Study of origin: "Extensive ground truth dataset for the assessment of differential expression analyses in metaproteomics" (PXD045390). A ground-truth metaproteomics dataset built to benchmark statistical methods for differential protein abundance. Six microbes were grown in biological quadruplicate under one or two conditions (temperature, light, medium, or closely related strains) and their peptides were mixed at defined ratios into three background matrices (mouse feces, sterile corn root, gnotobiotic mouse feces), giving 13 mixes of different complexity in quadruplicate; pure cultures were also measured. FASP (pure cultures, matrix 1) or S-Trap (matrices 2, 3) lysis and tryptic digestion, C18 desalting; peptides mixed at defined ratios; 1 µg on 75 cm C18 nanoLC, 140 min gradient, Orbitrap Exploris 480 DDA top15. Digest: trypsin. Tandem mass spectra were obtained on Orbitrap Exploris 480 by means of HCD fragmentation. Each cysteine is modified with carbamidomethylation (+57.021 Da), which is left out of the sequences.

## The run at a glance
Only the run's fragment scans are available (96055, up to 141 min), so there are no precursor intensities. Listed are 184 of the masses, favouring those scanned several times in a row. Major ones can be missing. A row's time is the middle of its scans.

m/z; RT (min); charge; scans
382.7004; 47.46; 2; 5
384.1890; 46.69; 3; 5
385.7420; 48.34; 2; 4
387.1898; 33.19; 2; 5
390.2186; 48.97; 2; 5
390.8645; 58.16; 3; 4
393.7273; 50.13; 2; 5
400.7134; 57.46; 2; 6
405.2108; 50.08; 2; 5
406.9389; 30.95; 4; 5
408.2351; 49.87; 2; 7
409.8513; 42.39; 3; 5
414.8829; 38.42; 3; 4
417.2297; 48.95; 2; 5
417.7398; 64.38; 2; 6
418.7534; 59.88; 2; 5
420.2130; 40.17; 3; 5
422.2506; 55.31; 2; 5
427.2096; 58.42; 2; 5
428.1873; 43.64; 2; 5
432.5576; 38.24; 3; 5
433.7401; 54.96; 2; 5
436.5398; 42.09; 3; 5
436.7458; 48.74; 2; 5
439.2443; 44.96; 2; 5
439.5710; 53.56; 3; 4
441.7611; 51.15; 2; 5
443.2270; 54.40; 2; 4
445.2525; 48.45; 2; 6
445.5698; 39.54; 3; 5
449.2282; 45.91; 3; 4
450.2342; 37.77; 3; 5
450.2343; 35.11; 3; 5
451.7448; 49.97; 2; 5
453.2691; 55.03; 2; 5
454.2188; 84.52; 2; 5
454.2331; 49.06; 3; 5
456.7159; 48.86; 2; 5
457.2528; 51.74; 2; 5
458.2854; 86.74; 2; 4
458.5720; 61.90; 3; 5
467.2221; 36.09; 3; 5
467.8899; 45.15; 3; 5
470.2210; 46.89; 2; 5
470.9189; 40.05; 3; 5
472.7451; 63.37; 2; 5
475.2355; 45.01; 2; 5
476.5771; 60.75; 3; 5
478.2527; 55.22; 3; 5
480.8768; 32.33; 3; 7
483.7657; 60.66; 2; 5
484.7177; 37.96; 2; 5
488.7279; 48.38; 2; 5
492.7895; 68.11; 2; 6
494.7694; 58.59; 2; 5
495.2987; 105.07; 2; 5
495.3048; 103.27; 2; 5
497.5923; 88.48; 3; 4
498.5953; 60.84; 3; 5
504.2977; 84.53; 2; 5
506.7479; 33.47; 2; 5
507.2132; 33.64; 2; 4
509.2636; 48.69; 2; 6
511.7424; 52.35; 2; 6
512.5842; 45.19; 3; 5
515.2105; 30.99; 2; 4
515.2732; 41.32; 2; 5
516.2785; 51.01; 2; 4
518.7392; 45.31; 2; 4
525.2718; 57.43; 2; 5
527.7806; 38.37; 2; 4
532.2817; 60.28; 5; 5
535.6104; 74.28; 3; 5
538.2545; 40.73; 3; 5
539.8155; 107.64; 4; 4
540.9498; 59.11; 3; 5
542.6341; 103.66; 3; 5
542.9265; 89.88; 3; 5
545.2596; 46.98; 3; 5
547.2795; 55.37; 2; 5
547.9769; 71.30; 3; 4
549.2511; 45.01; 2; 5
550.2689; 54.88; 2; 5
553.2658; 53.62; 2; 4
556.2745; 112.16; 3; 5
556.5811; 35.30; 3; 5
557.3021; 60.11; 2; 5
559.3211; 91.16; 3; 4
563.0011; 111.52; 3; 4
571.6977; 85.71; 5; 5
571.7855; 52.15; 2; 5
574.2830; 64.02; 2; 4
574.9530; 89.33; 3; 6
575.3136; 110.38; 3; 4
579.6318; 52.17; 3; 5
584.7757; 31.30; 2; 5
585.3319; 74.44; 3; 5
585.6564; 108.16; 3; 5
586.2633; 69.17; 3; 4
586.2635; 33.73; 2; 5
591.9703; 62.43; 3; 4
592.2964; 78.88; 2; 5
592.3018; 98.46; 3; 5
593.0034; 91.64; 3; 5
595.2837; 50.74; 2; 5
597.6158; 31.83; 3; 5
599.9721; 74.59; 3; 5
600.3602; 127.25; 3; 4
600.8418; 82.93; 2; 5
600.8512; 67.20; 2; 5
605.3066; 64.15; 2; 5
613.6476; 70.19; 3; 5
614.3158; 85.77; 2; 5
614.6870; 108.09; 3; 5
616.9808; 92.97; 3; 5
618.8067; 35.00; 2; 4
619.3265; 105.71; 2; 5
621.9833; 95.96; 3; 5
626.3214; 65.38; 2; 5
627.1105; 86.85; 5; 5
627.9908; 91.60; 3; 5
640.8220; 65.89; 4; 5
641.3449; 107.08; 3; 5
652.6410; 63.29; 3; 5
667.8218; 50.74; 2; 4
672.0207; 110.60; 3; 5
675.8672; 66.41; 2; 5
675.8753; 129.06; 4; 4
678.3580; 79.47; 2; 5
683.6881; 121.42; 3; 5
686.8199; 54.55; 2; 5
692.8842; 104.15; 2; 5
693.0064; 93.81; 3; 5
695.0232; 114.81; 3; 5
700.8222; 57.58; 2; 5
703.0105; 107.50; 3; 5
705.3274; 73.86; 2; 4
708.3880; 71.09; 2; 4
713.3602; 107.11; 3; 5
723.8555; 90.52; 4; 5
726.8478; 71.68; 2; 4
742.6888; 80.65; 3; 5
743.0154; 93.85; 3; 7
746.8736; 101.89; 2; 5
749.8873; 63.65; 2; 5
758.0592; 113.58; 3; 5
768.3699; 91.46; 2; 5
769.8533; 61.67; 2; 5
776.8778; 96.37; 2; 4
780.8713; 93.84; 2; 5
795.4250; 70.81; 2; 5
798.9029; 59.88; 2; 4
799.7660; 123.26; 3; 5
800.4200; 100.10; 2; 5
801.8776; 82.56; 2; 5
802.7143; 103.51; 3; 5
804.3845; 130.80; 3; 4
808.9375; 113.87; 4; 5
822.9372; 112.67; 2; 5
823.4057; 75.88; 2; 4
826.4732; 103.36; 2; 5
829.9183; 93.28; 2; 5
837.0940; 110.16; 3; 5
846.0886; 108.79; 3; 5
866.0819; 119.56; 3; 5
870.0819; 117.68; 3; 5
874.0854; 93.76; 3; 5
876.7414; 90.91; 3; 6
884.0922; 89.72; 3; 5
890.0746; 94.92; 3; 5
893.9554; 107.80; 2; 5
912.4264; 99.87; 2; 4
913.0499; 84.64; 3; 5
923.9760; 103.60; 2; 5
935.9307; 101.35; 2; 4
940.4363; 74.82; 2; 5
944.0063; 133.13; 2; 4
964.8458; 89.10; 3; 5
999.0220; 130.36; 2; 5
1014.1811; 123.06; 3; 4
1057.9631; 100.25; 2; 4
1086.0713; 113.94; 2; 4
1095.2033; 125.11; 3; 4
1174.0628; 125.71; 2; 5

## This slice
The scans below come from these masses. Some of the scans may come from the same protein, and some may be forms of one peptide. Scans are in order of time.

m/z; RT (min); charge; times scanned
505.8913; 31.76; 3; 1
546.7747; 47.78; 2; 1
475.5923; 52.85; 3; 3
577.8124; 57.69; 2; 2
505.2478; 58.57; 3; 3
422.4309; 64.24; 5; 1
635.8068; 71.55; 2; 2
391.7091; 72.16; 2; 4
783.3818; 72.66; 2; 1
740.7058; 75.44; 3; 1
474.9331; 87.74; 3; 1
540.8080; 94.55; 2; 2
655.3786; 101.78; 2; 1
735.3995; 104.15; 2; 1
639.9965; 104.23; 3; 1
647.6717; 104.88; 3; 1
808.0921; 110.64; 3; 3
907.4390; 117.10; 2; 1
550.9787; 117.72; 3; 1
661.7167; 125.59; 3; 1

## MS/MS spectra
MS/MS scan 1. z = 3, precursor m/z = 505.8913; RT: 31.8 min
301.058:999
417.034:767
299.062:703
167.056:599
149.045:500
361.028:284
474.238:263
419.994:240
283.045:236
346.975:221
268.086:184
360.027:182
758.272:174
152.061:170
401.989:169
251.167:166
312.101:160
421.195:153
Leading candidate: none found

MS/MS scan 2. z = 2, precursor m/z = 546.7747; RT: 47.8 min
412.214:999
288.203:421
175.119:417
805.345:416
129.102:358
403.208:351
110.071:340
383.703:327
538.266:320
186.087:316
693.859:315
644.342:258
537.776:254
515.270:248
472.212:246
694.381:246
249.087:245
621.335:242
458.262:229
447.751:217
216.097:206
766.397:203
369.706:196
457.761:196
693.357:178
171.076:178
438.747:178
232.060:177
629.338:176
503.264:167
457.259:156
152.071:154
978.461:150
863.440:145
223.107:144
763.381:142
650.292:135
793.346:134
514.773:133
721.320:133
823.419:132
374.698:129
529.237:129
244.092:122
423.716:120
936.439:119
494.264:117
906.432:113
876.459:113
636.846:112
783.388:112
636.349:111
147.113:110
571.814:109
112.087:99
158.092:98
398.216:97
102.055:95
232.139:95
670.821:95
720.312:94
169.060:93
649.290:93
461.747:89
Leading candidate: RAEDGFELR
Reliability: 99%
Assigned peaks: y1 = 175.119, y2 = 288.203, y5 = 621.335, y8 = 936.439, b4 = 472.212, b5 = 529.237, b7 = 805.345, y1-NH3 = 158.092, p-H2O++ = 537.776, p-NH3++ = 538.266, immonium E = 102.055, immonium R-NH3 = 112.087

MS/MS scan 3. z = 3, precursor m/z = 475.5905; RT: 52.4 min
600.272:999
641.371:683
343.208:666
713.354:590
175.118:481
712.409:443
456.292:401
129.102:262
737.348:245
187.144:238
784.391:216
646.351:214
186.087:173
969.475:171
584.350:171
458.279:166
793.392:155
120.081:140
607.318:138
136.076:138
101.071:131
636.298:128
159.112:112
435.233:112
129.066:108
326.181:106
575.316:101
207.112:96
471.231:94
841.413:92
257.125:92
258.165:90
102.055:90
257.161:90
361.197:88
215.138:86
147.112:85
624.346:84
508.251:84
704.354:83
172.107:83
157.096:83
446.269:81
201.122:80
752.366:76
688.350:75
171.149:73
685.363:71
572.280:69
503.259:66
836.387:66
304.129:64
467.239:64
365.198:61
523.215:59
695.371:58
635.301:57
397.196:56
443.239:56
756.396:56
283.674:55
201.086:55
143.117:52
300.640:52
Leading candidate: NRAEEIAGQLPAR
Reliability: 99%
Assigned peaks: y1 = 175.118, y3 = 343.208, y3++ = 172.107, y4 = 456.292, y5 = 584.350, y6 = 641.371, y7 = 712.409, b4 = 471.231, b5 = 600.272, b5++ = 300.640, b6 = 713.354, b7 = 784.391, b8 = 841.413, b9 = 969.475, y3-NH3 = 326.181, y6-NH3 = 624.346, a4 = 443.239, a5 = 572.280, a6 = 685.363, a7 = 756.396, internal AG = 129.066, internal GQ = 186.087, internal AE = 201.086, internal AGQ = 257.125, immonium Q = 101.071, immonium E = 102.055
Probable second peptide in the scan: GVM[Oxidation]AELTGR/2 at m/z 475.24, with b2 = 157.096, b3 = 304.129, y4 = 446.269, y5 = 575.316, y6 = 646.351

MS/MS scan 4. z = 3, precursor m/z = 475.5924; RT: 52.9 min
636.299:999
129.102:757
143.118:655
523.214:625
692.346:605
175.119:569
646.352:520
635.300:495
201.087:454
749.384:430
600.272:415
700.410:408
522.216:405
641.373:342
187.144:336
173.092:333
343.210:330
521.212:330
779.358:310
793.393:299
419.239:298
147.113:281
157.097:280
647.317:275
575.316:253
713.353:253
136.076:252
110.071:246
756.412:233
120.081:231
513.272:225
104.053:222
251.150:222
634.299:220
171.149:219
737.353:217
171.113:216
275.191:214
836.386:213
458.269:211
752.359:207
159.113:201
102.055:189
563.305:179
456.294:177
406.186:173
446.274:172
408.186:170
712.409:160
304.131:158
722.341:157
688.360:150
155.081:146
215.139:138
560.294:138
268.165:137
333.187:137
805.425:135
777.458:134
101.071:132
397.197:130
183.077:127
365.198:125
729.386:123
The same precursor as scan 3 and at about the same time. Recurring here: that scan's b5, b6, y1, y3, y4, y6 and y7.
Leading candidate: NRAEEIAGQLPAR
Reliability: 90%
Assigned peaks: y1 = 175.119, y3 = 343.210, y4 = 456.294, y6 = 641.373, y7 = 712.409, b5 = 600.272, b6 = 713.353, immonium Q = 101.071, immonium E = 102.055
Probable second peptide in the scan: GVM[Oxidation]AELTGR/2 at m/z 475.24, with b2 = 157.097, b3 = 304.131, y3 = 333.187, y4 = 446.274, y5 = 575.316, y6 = 646.352, y7 = 793.393

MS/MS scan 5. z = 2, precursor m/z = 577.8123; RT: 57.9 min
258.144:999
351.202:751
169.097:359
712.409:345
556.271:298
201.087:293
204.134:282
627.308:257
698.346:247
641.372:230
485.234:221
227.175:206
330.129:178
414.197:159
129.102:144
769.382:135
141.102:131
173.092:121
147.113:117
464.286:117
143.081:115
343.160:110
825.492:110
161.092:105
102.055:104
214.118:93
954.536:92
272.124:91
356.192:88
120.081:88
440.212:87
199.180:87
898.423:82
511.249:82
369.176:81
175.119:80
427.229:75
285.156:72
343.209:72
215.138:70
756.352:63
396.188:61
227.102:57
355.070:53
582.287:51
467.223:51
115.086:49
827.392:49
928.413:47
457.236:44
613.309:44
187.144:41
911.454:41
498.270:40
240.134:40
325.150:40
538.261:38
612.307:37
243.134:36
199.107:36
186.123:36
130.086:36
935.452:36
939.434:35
Compared with scan 3, the neutral mass is about 270.14 Da lighter. Recurring here: scan 3's y1, y3, y6 and y7. Shifted by that mass: scan 3's b4 to 201.087 (b2 here), b5 to 330.129 (b3 here).
Leading candidate: AEEIAGQLPAR
Reliability: 99%
Assigned peaks: y1 = 175.119, y3 = 343.209, y6 = 641.372, y7 = 712.409, y8 = 825.492, y9 = 954.536, b2 = 201.087, b3 = 330.129, a2 = 173.092, immonium E = 102.055

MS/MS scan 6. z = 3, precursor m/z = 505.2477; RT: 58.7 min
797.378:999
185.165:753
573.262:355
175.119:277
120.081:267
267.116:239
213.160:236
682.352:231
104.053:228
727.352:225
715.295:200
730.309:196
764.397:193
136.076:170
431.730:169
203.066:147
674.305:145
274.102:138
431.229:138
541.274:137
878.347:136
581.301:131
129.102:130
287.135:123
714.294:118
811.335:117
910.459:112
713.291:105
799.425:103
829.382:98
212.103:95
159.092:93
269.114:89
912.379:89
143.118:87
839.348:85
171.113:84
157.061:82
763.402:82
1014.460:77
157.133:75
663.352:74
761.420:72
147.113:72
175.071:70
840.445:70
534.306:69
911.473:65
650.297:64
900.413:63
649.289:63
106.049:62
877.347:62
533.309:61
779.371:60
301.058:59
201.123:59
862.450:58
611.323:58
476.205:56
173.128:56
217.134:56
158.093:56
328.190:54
Leading candidate: SRAPEWITPGEDR
Reliability: 90%
Assigned peaks: y1 = 175.119, y4 = 476.205, y5 = 573.262, y5++ = 287.135, y6 = 674.305, b3++ = 158.093, b5 = 541.274, b6 = 727.352, b7 = 840.445, immonium W = 159.092
Probable second peptide in the scan: SDAIINAVSDTHDR/3 at m/z 505.25, with b2 = 203.066, b3 = 274.102, y6 = 730.309, y7 = 829.382, y8 = 900.413, y9 = 1014.460

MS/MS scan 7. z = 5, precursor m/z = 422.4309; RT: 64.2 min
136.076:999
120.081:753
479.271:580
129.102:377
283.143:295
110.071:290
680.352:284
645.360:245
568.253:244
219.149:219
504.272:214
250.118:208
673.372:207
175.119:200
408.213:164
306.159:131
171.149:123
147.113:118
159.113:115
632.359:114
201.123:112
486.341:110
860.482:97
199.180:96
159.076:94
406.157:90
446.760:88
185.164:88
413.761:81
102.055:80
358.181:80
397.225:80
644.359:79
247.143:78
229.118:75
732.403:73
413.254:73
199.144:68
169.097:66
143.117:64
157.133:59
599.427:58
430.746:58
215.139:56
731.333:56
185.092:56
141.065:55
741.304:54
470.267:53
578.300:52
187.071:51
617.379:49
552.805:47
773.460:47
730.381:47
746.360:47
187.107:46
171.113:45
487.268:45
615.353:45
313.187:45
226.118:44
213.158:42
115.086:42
Leading candidate: FVADTTKPGALDVIRPHDR
Reliability: 90%
Assigned peaks: y1 = 175.119, y5 = 680.352, y6++ = 397.225, y7++ = 446.760, y8++ = 504.272, y12++ = 673.372, b2 = 247.143, a2 = 219.149, internal PGA = 226.118, immonium H = 110.071, immonium F = 120.081

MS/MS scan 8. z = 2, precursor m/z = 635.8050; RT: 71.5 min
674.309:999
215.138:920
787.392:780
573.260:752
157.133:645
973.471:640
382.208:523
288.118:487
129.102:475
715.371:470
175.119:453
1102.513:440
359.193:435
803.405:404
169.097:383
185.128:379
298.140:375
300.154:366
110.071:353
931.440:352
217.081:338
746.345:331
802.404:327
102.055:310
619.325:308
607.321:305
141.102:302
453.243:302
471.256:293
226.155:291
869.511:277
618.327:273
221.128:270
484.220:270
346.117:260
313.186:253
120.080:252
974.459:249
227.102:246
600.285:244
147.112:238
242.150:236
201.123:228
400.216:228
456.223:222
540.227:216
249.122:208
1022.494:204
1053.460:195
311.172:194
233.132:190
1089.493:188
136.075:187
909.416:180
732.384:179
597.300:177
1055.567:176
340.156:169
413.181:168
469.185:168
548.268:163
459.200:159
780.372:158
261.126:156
Compared with scan 6, the neutral mass is about 243.13 Da lighter. Recurring here: that scan's y1, y5 and y6. Moved by the same mass: scan 6's b5 to 298.140 (b3 here), b6 to 484.220 (b4 here).
Leading candidate: APEWITPGEDR
Reliability: 99%
Assigned peaks: y1 = 175.119, y5 = 573.260, y6 = 674.309, y7 = 787.392, y8 = 973.471, y9 = 1102.513, y10++ = 600.285, b2 = 169.097, b3 = 298.140, b4 = 484.220, b5 = 597.300, a2 = 141.102, a4 = 456.223, internal PEW = 413.181, immonium E = 102.055
Probable second peptide in the scan: CNAICPGTVESPSLQDR/3 at m/z 635.29, with b3 = 346.117, b4 = 459.200, y6 = 715.371, y7 = 802.404, y8 = 931.440

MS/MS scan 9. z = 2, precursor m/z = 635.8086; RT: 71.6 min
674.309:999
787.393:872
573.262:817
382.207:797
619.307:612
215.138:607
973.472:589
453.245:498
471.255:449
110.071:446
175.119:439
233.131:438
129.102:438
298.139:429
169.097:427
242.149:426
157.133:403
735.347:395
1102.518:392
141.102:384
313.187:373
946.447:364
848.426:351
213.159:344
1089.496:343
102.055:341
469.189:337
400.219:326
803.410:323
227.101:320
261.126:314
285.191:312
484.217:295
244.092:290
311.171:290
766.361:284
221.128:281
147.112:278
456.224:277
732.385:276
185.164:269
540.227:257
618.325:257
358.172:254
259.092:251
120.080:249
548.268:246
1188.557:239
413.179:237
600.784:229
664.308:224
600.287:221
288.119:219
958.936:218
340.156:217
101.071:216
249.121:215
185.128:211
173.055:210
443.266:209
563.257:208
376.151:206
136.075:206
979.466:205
The same precursor as scan 8 and at about the same time. The peaks in common include scan 8's b4, y1, y5, y6, y7, y8, y9 and y10++.
Leading candidate: APEWITPGEDR
Reliability: 99%
Assigned peaks: y1 = 175.119, y5 = 573.262, y6 = 674.309, y7 = 787.393, y8 = 973.472, y9 = 1102.518, y10++ = 600.287, b2 = 169.097, b3 = 298.139, b4 = 484.217, a2 = 141.102, a4 = 456.224, internal PEW = 413.179, immonium E = 102.055, y10++ 13C = 600.784
Probable second peptide in the scan: DGDQVITAYRDHGHMLATGMEAR/4 at m/z 636.80, with b2 = 173.055, y5 = 563.257, y6 = 664.308, y7 = 735.347, y8 = 848.426, y9 = 979.466

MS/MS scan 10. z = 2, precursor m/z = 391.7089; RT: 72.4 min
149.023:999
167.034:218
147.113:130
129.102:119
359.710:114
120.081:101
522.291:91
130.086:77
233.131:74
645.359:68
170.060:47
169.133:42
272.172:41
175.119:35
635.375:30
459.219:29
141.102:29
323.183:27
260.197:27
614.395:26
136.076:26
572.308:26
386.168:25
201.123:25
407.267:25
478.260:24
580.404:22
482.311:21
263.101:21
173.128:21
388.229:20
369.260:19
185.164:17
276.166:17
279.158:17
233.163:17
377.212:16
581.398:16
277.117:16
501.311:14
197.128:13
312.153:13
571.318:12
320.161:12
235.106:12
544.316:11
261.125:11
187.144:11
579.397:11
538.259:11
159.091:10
Leading candidate: unknown

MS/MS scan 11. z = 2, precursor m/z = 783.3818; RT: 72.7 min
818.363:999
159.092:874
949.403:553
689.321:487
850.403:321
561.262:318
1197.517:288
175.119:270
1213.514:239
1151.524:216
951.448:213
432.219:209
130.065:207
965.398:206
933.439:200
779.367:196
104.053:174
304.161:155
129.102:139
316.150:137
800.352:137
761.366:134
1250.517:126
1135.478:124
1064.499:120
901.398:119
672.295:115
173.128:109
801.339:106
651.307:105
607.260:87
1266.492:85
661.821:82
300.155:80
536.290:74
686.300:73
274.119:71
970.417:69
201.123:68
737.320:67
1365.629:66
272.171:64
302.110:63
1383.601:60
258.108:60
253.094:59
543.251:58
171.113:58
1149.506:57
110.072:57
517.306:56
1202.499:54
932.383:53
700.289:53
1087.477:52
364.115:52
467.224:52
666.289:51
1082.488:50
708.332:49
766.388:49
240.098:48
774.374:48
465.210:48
Leading candidate: SIDVSGDQSVLSCAK
Reliability: 90%
Assigned peaks: y4 = 465.210, y10 = 1064.499, y11 = 1151.524, y13 = 1365.629, b2 = 201.123, b3 = 316.150, y1-H2O = 129.102, y5-NH3 = 561.262, a2 = 173.128, p-H2O++ = 774.374
Probable second peptide in the scan: IGEVHDGAATMDWM[Oxidation]EQEQER/3 at m/z 783.33, with b2 = 171.113, y1 = 175.119, b3 = 300.155, y2 = 304.161, y3 = 432.219, b6 = 651.307, y5 = 689.321, b7 = 708.332, b8 = 779.367, y6 = 818.363, b9 = 850.403, b10 = 951.448, y7 = 965.398, b11 = 1082.488, b12 = 1197.517, b13 = 1383.601

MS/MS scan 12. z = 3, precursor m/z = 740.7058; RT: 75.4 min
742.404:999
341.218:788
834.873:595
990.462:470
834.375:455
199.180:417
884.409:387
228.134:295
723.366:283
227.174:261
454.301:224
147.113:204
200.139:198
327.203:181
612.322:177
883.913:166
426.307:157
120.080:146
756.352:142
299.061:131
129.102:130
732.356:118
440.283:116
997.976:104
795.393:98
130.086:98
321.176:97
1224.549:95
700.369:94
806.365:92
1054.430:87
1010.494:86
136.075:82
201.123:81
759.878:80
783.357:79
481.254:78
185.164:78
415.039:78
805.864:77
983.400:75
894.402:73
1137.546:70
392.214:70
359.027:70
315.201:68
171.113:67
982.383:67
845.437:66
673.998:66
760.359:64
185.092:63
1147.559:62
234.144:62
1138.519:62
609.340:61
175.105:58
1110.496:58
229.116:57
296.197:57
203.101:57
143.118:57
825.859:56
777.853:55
Leading candidate: IINLVGGGTGNSFPHGSGYASSK
Reliability: 99%
Assigned peaks: y1 = 147.113, y2 = 234.144, y3 = 321.176, y4 = 392.214, y8 = 756.352, y10 = 990.462, y11 = 1137.546, y12 = 1224.549, y17++ = 805.864, y18++ = 834.375, y19++ = 883.913, b2 = 227.174, b3 = 341.218, b4 = 454.301, y1-H2O = 129.102, y1-NH3 = 130.086, y18-NH3++ = 825.859, a2 = 199.180, a4 = 426.307, internal NLV = 327.203, immonium F = 120.080, immonium Y = 136.075, y17++ 13C = 806.365, y18++ 13C = 834.873

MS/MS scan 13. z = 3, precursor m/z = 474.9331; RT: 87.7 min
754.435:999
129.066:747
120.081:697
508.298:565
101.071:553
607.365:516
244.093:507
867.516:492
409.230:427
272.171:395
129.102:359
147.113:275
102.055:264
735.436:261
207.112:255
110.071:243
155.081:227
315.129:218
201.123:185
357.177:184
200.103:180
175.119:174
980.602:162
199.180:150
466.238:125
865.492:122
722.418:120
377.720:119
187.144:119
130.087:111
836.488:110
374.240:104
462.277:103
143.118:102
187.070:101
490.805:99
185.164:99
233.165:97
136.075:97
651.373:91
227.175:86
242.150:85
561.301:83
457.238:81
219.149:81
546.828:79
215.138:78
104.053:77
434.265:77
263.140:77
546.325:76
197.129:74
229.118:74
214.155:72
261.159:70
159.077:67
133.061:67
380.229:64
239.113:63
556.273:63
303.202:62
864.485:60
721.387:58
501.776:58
Leading candidate: AGADQLLFVVHPR
Reliability: 99%
Assigned peaks: y1 = 175.119, y2 = 272.171, y3 = 409.230, y4 = 508.298, y5 = 607.365, y6 = 754.435, y6++ = 377.720, y7 = 867.516, y7++ = 434.265, y8 = 980.602, y8++ = 490.805, b2 = 129.066, b3 = 200.103, b4 = 315.129, b6 = 556.273, y9-NH3++ = 546.325, a2 = 101.071, internal AD-CO = 159.077, internal AD = 187.070, internal LL-CO = 199.180, internal QL-CO = 214.155, internal LL = 227.175, internal LF-CO = 233.165, internal QL = 242.150, internal DQ = 244.093, internal LF = 261.159, internal DQL = 357.177, internal LLF = 374.240, immonium H = 110.071, immonium F = 120.081, y9-NH3++ 13C = 546.828

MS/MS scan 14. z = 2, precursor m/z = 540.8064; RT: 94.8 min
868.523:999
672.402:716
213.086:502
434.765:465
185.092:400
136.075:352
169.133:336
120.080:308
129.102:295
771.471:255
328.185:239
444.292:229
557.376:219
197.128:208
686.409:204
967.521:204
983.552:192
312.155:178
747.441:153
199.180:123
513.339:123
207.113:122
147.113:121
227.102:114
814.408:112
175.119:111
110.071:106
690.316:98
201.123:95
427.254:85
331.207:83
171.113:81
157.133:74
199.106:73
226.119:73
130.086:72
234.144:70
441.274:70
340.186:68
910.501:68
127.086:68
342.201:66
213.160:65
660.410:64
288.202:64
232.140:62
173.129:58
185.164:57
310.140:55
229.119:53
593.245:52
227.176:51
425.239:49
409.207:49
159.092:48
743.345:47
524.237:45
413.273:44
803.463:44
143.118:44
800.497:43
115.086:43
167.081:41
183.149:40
Leading candidate: PDPVDIIVGR
Reliability: 99%
Assigned peaks: y1 = 175.119, y2 = 232.140, y3 = 331.207, y4 = 444.292, y5 = 557.376, y6 = 672.402, y7 = 771.471, y8 = 868.523, y8++ = 434.765, y9 = 983.552, b2 = 213.086, b3 = 310.140, b4 = 409.207, b5 = 524.237, a2 = 185.092, internal PV-CO = 169.133, internal IV-CO = 185.164, internal PV = 197.128, internal II-CO = 199.180, internal DI-CO = 201.123, internal IV = 213.160, internal II = 227.176, internal DI = 229.119, internal DPV = 312.155, internal VDI = 328.185, internal DII = 342.201, internal PVDI = 425.239
Probable second peptide in the scan: LGYSFPLGVK/2 at m/z 540.81, with y1 = 147.113, b2 = 171.113, y5 = 513.339, y6 = 660.410, y7 = 747.441, y8 = 910.501, y9 = 967.521

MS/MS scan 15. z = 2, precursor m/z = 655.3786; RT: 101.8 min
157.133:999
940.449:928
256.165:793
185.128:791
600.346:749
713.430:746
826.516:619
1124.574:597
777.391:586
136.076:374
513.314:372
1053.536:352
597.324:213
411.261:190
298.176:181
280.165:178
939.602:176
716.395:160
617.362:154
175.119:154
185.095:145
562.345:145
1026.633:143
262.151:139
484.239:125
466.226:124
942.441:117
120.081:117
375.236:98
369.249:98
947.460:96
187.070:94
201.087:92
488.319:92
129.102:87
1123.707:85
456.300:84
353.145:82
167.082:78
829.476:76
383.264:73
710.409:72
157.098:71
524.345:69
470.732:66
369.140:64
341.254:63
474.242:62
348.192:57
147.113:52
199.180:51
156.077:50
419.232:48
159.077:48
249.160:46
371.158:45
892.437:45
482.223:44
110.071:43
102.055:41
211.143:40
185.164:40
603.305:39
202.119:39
Leading candidate: ADPSLLISGPLAR
Reliability: 99%
Assigned peaks: y1 = 175.119, y5 = 513.314, y6 = 600.346, y7 = 713.430, y8 = 826.516, y9 = 939.602, y10 = 1026.633, y11++ = 562.345, b2 = 187.070, b4 = 371.158, b5 = 484.239, b6 = 597.324, b7 = 710.409, b4-H2O = 353.145, b5-H2O = 466.226, a2 = 159.077, internal PSL-H2O = 280.165, internal PSL = 298.176, internal PSLL = 411.261, internal PSLLI = 524.345
Probable second peptide in the scan: AIALYCELISR/2 at m/z 654.85, with b2 = 185.128, b3 = 256.165, y2 = 262.151, b4 = 369.249, y3 = 375.236, y4 = 488.319, y5 = 617.362, y6 = 777.391, y8 = 1053.536, y9 = 1124.574

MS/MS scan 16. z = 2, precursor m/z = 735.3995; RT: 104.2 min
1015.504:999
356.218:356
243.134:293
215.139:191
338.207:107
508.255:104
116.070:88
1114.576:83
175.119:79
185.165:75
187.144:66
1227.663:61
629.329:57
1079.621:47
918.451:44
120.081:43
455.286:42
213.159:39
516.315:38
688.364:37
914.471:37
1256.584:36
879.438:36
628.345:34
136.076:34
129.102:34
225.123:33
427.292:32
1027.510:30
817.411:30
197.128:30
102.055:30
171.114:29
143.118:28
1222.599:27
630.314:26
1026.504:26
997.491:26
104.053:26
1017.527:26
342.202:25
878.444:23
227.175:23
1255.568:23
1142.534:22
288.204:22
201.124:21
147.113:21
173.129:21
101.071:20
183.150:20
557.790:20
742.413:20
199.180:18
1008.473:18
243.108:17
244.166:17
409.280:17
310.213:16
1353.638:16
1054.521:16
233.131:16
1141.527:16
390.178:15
Leading candidate: EILVPTEGDILDR
Reliability: 99%
Assigned peaks: y1 = 175.119, y4 = 516.315, y6 = 688.364, y7 = 817.411, y8 = 918.451, y9 = 1015.504, y9++ = 508.255, y10 = 1114.576, y10++ = 557.790, y11 = 1227.663, b2 = 243.134, b3 = 356.218, b4 = 455.286, y9-H2O = 997.491, b2-H2O = 225.123, b3-H2O = 338.207, a1 = 102.055, a2 = 215.139, a4 = 427.292, internal LV-CO = 185.165, internal VP = 197.128, internal IL-CO = 199.180, internal LV = 213.159, internal IL = 227.175, internal LVP = 310.213, internal DIL = 342.202

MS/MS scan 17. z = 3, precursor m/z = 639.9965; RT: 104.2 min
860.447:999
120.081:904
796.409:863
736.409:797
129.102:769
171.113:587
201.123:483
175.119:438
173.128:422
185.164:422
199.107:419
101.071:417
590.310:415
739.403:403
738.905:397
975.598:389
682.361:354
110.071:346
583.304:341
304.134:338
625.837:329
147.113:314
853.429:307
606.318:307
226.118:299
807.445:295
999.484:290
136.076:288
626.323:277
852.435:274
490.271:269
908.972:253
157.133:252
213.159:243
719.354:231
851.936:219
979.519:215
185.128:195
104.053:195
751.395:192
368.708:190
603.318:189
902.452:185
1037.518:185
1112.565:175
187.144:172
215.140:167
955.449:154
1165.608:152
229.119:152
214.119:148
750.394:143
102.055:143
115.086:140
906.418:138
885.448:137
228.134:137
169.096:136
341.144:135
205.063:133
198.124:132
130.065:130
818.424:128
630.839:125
Leading candidate: TPQDLIFRDELACIAR
Reliability: 90%
Assigned peaks: y1 = 175.119, y5 = 590.310, y11++ = 682.361, y12++ = 738.905, y13++ = 796.409, y14++ = 860.447, y15++ = 908.972, y15+++ = 606.318, b2 = 199.107, y14-NH3++ = 851.936, a2 = 171.113, internal PQD = 341.144, immonium Q = 101.071, immonium E = 102.055, immonium F = 120.081, y12++ 13C = 739.403, y14-NH3++ 13C = 852.435

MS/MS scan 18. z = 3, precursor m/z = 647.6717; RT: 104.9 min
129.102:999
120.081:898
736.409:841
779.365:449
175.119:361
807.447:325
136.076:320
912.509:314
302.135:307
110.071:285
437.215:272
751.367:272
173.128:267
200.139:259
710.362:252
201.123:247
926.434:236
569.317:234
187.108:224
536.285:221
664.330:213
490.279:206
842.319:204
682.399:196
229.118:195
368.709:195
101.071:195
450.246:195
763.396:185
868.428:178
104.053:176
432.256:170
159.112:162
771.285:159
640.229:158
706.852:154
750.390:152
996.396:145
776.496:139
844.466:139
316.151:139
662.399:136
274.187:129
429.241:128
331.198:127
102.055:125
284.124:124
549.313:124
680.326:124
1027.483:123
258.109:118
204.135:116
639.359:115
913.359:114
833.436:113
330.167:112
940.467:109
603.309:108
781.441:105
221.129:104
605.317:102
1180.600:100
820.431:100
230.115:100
Leading candidate: no confident match
Part of the spectrum fits: DMHQQMAATFDQVFDR/3 at m/z 647.29, with y1 = 175.119, y3 = 437.215, y4 = 536.285, y6 = 779.365, y7 = 926.434, y8 = 1027.483

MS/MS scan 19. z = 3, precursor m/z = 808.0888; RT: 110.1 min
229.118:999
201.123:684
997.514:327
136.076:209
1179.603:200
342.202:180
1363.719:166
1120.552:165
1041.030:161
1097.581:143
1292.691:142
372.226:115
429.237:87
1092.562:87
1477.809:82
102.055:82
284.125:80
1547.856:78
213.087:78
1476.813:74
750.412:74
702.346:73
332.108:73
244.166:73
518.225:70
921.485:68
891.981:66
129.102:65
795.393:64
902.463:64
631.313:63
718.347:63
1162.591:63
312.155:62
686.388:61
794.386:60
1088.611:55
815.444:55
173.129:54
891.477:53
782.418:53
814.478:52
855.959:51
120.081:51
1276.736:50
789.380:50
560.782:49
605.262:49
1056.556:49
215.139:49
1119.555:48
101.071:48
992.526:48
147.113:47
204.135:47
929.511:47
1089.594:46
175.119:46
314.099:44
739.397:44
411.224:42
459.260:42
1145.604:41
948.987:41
Leading candidate: VELSPDAYALALSYDKLNSPAGK
Reliability: 99%
Assigned peaks: y1 = 147.113, y2 = 204.135, y4 = 372.226, y5 = 459.260, y7 = 686.388, y8 = 814.478, y9 = 929.511, y10 = 1092.562, y11 = 1179.603, y12 = 1292.691, y13 = 1363.719, y14 = 1476.813, y15 = 1547.856, y16++ = 855.959, y17++ = 891.477, y18++ = 948.987, y19++ = 997.514, y20++ = 1041.030, y21++ = 1097.581, b2 = 229.118, b3 = 342.202, b4 = 429.237, y1-H2O = 129.102, y11-NH3 = 1162.591, b4-H2O = 411.224, a2 = 201.123, internal PD = 213.087, internal PDA = 284.125, internal PDAYA = 518.225, internal PDAYAL = 631.313, immonium E = 102.055, immonium Y = 136.076, y17++ 13C = 891.981, y14 13C = 1477.809

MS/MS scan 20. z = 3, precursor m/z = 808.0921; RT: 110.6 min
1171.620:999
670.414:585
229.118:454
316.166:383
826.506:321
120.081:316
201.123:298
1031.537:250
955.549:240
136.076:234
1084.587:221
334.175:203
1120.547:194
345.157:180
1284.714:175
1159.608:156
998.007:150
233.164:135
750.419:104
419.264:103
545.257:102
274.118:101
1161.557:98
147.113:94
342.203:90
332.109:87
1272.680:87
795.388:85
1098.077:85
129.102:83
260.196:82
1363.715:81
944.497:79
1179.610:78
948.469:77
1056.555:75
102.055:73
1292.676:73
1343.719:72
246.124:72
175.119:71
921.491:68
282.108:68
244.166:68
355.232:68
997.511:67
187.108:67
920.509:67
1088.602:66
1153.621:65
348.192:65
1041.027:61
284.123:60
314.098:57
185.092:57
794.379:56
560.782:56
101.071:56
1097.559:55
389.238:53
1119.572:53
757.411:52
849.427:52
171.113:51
The same precursor as scan 19. The peaks in common include scan 19's b3, y1, y11, y12, y13, y19++, y20++ and y21++.
Leading candidate: VELSPDAYALALSYDKLNSPAGK
Reliability: 90%
Assigned peaks: y1 = 147.113, y11 = 1179.610, y12 = 1292.676, y13 = 1363.715, y19++ = 997.511, y20++ = 1041.027, y21++ = 1097.559, b2 = 229.118, b3 = 342.203, y1-H2O = 129.102, y2-NH3 = 187.108, a2 = 201.123, immonium E = 102.055, immonium Y = 136.076, y19++ 13C = 998.007
Probable second peptide in the scan: SWALQSDEILAEVR/2 at m/z 808.92, with y1 = 175.119, b2 = 274.118, b3 = 345.157, y8 = 944.497, y9 = 1031.537, y11 = 1272.680, y12 = 1343.719

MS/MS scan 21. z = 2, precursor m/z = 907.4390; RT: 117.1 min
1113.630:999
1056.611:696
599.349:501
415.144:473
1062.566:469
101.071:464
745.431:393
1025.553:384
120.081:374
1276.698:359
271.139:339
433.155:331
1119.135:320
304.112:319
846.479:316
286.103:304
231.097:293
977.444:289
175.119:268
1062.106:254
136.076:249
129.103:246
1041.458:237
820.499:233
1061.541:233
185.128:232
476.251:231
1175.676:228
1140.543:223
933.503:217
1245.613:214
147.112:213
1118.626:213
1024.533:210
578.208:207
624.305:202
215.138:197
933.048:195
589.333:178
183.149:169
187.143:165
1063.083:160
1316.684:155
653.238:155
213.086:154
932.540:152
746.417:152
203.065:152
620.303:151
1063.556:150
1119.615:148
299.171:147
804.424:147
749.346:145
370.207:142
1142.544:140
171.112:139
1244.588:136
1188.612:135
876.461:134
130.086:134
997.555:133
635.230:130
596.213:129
Leading candidate: no reliable match

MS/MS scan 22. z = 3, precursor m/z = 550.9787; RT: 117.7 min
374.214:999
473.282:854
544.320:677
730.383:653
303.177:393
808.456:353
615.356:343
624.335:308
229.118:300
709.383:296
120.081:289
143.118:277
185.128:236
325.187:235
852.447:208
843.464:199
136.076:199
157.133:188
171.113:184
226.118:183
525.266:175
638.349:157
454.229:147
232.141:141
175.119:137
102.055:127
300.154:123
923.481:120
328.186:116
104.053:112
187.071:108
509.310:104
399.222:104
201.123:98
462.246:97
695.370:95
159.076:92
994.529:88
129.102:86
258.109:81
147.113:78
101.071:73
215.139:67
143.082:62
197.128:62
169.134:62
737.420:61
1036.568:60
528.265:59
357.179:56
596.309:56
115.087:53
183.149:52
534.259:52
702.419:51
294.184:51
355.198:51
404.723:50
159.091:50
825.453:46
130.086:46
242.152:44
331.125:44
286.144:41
Leading candidate: IAPQVEAVLDAAVAAGR
Reliability: 99%
Assigned peaks: y1 = 175.119, y2 = 232.141, y3 = 303.177, y4 = 374.214, y5 = 473.282, y6 = 544.320, y7 = 615.356, y8 = 730.383, y9 = 843.464, b2 = 185.128, b5 = 509.310, b6 = 638.349, b7 = 709.383, b8 = 808.456, b10 = 1036.568, y8-NH3++ = 357.179, y9-H2O = 825.453, a2 = 157.133, internal AA-CO = 115.087, internal AA = 143.082, internal AV-CO = 143.118, internal DA-CO = 159.076, internal AV = 171.113, internal DA = 187.071, internal VE-CO = 201.123, internal PQ = 226.118, internal VE = 229.118, internal DAA = 258.109, internal VEA = 300.154, internal PQV = 325.187, internal VLD = 328.186, internal VEAV = 399.222, internal PQVE = 454.229, internal PQVEA = 525.266, internal PQVEAV = 624.335, immonium Q = 101.071, immonium E = 102.055

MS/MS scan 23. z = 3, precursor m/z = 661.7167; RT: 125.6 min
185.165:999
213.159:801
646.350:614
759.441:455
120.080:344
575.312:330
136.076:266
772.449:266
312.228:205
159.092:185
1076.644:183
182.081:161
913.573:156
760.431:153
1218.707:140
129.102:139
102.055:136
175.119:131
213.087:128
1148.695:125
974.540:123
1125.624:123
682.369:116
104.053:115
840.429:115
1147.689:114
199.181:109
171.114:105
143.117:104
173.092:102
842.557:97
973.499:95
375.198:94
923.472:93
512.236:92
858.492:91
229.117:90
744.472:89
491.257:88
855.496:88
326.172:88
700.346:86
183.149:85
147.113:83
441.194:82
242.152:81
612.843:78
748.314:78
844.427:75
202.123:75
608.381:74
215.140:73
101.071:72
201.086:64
Leading candidate: VLVIGNGLTAADVIASLAER via the M+1 peak
Reliability: 70%
Runners-up: VLVIGN[Deamidated]GLTAADVIASLAER (prob. 15%)
The 1 Da shift has two readings: isotope or deamidation.
Assigned peaks for the first candidate: y1 = 175.119, y3 = 375.198, y5 = 575.312, y6 = 646.350, y7 = 759.441, y8 = 858.492, b2 = 213.159, b3 = 312.228, a2 = 185.165, internal IG-CO = 143.117, internal IG = 171.114, internal TA = 173.092, internal AE = 201.086, internal LT = 215.140, immonium E = 102.055

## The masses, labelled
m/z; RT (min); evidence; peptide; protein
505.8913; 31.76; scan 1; unknown; -
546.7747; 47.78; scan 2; RAEDGFELR; MYG1 family protein (Q1MET9)
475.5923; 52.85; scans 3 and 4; NRAEEIAGQLPAR; Transmembrane protein (Q1MM95)
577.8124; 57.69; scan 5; AEEIAGQLPAR; Transmembrane protein (Q1MM95)
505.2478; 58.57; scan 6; SRAPEWITPGEDR; MYG1 family protein (Q1MET9)
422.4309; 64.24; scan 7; FVADTTKPGALDVIRPHDR; FAD-dependent urate hydroxylase HpyO/Asp monooxygenase CreE-like FAD/NAD(P)-binding domain-containing protein (Q1MLI9)
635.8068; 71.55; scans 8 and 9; APEWITPGEDR; MYG1 family protein (Q1MET9)
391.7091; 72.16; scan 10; unknown; -
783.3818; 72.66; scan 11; SIDVSGDQSVLSCAK; FAD/NAD/ferredoxin protein (Q1M3S8)
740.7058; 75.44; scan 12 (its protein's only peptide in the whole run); IINLVGGGTGNSFPHGSGYASSK; SDR family NAD(P)-dependent oxidoreductase (A0A7K3VL33) (rests on one peptide)
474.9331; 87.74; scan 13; AGADQLLFVVHPR; MYG1 family protein (Q1MET9)
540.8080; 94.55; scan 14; PDPVDIIVGR; HTH-type transcriptional regulator (Q1MN14)
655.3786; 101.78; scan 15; ADPSLLISGPLAR; FAD-dependent urate hydroxylase HpyO/Asp monooxygenase CreE-like FAD/NAD(P)-binding domain-containing protein (Q1MLI9)
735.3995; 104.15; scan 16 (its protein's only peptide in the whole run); EILVPTEGDILDR; DNA translocase FtsK (Q1MAJ1) (rests on one peptide)
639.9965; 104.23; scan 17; TPQDLIFRDELACIAR; FAD/NAD/ferredoxin protein (Q1M3S8)
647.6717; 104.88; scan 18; unknown; -
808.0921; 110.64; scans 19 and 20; VELSPDAYALALSYDKLNSPAGK; HTH-type transcriptional regulator (Q1MN14)
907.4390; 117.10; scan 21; unknown; -
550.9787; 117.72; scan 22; IAPQVEAVLDAAVAAGR; FAD-dependent urate hydroxylase HpyO/Asp monooxygenase CreE-like FAD/NAD(P)-binding domain-containing protein (Q1MLI9)
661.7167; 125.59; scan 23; VLVIGNGLTAADVIASLAER via the M+1 peak (uncertain); FAD-dependent urate hydroxylase HpyO/Asp monooxygenase CreE-like FAD/NAD(P)-binding domain-containing protein (Q1MLI9)

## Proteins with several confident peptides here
- Scans 2, 6, 8, 9 and 13: 4 peptides of MYG1 family protein (RL3048, Q1MET9, Rhizobium johnstonii). These scans cover residues 36-48, 218-230 and 241-249 of its 313 residues.
- Scans 3, 4 and 5: 2 peptides of Transmembrane protein (RL0416, Q1MM95, Rhizobium johnstonii). These scans cover residues 98-110 of its 110 residues.
- Scans 7, 15, 22 and 23: 4 peptides of FAD-dependent urate hydroxylase HpyO/Asp monooxygenase CreE-like FAD/NAD(P)-binding domain-containing protein (RL0670, Q1MLI9, Rhizobium johnstonii). These scans cover residues 202-240, 340-356 and 445-457 of its 494 residues.
- Scans 11 and 17: 2 peptides of FAD/NAD/ferredoxin protein (pRL120537, Q1M3S8, Rhizobium johnstonii). These scans cover residues 161-176 and 282-296 of its 356 residues.
- Scans 14, 19 and 20: 2 peptides of HTH-type transcriptional regulator (RL0149, Q1MN14, Rhizobium johnstonii). These scans cover residues 2-11 and 80-102 of its 121 residues.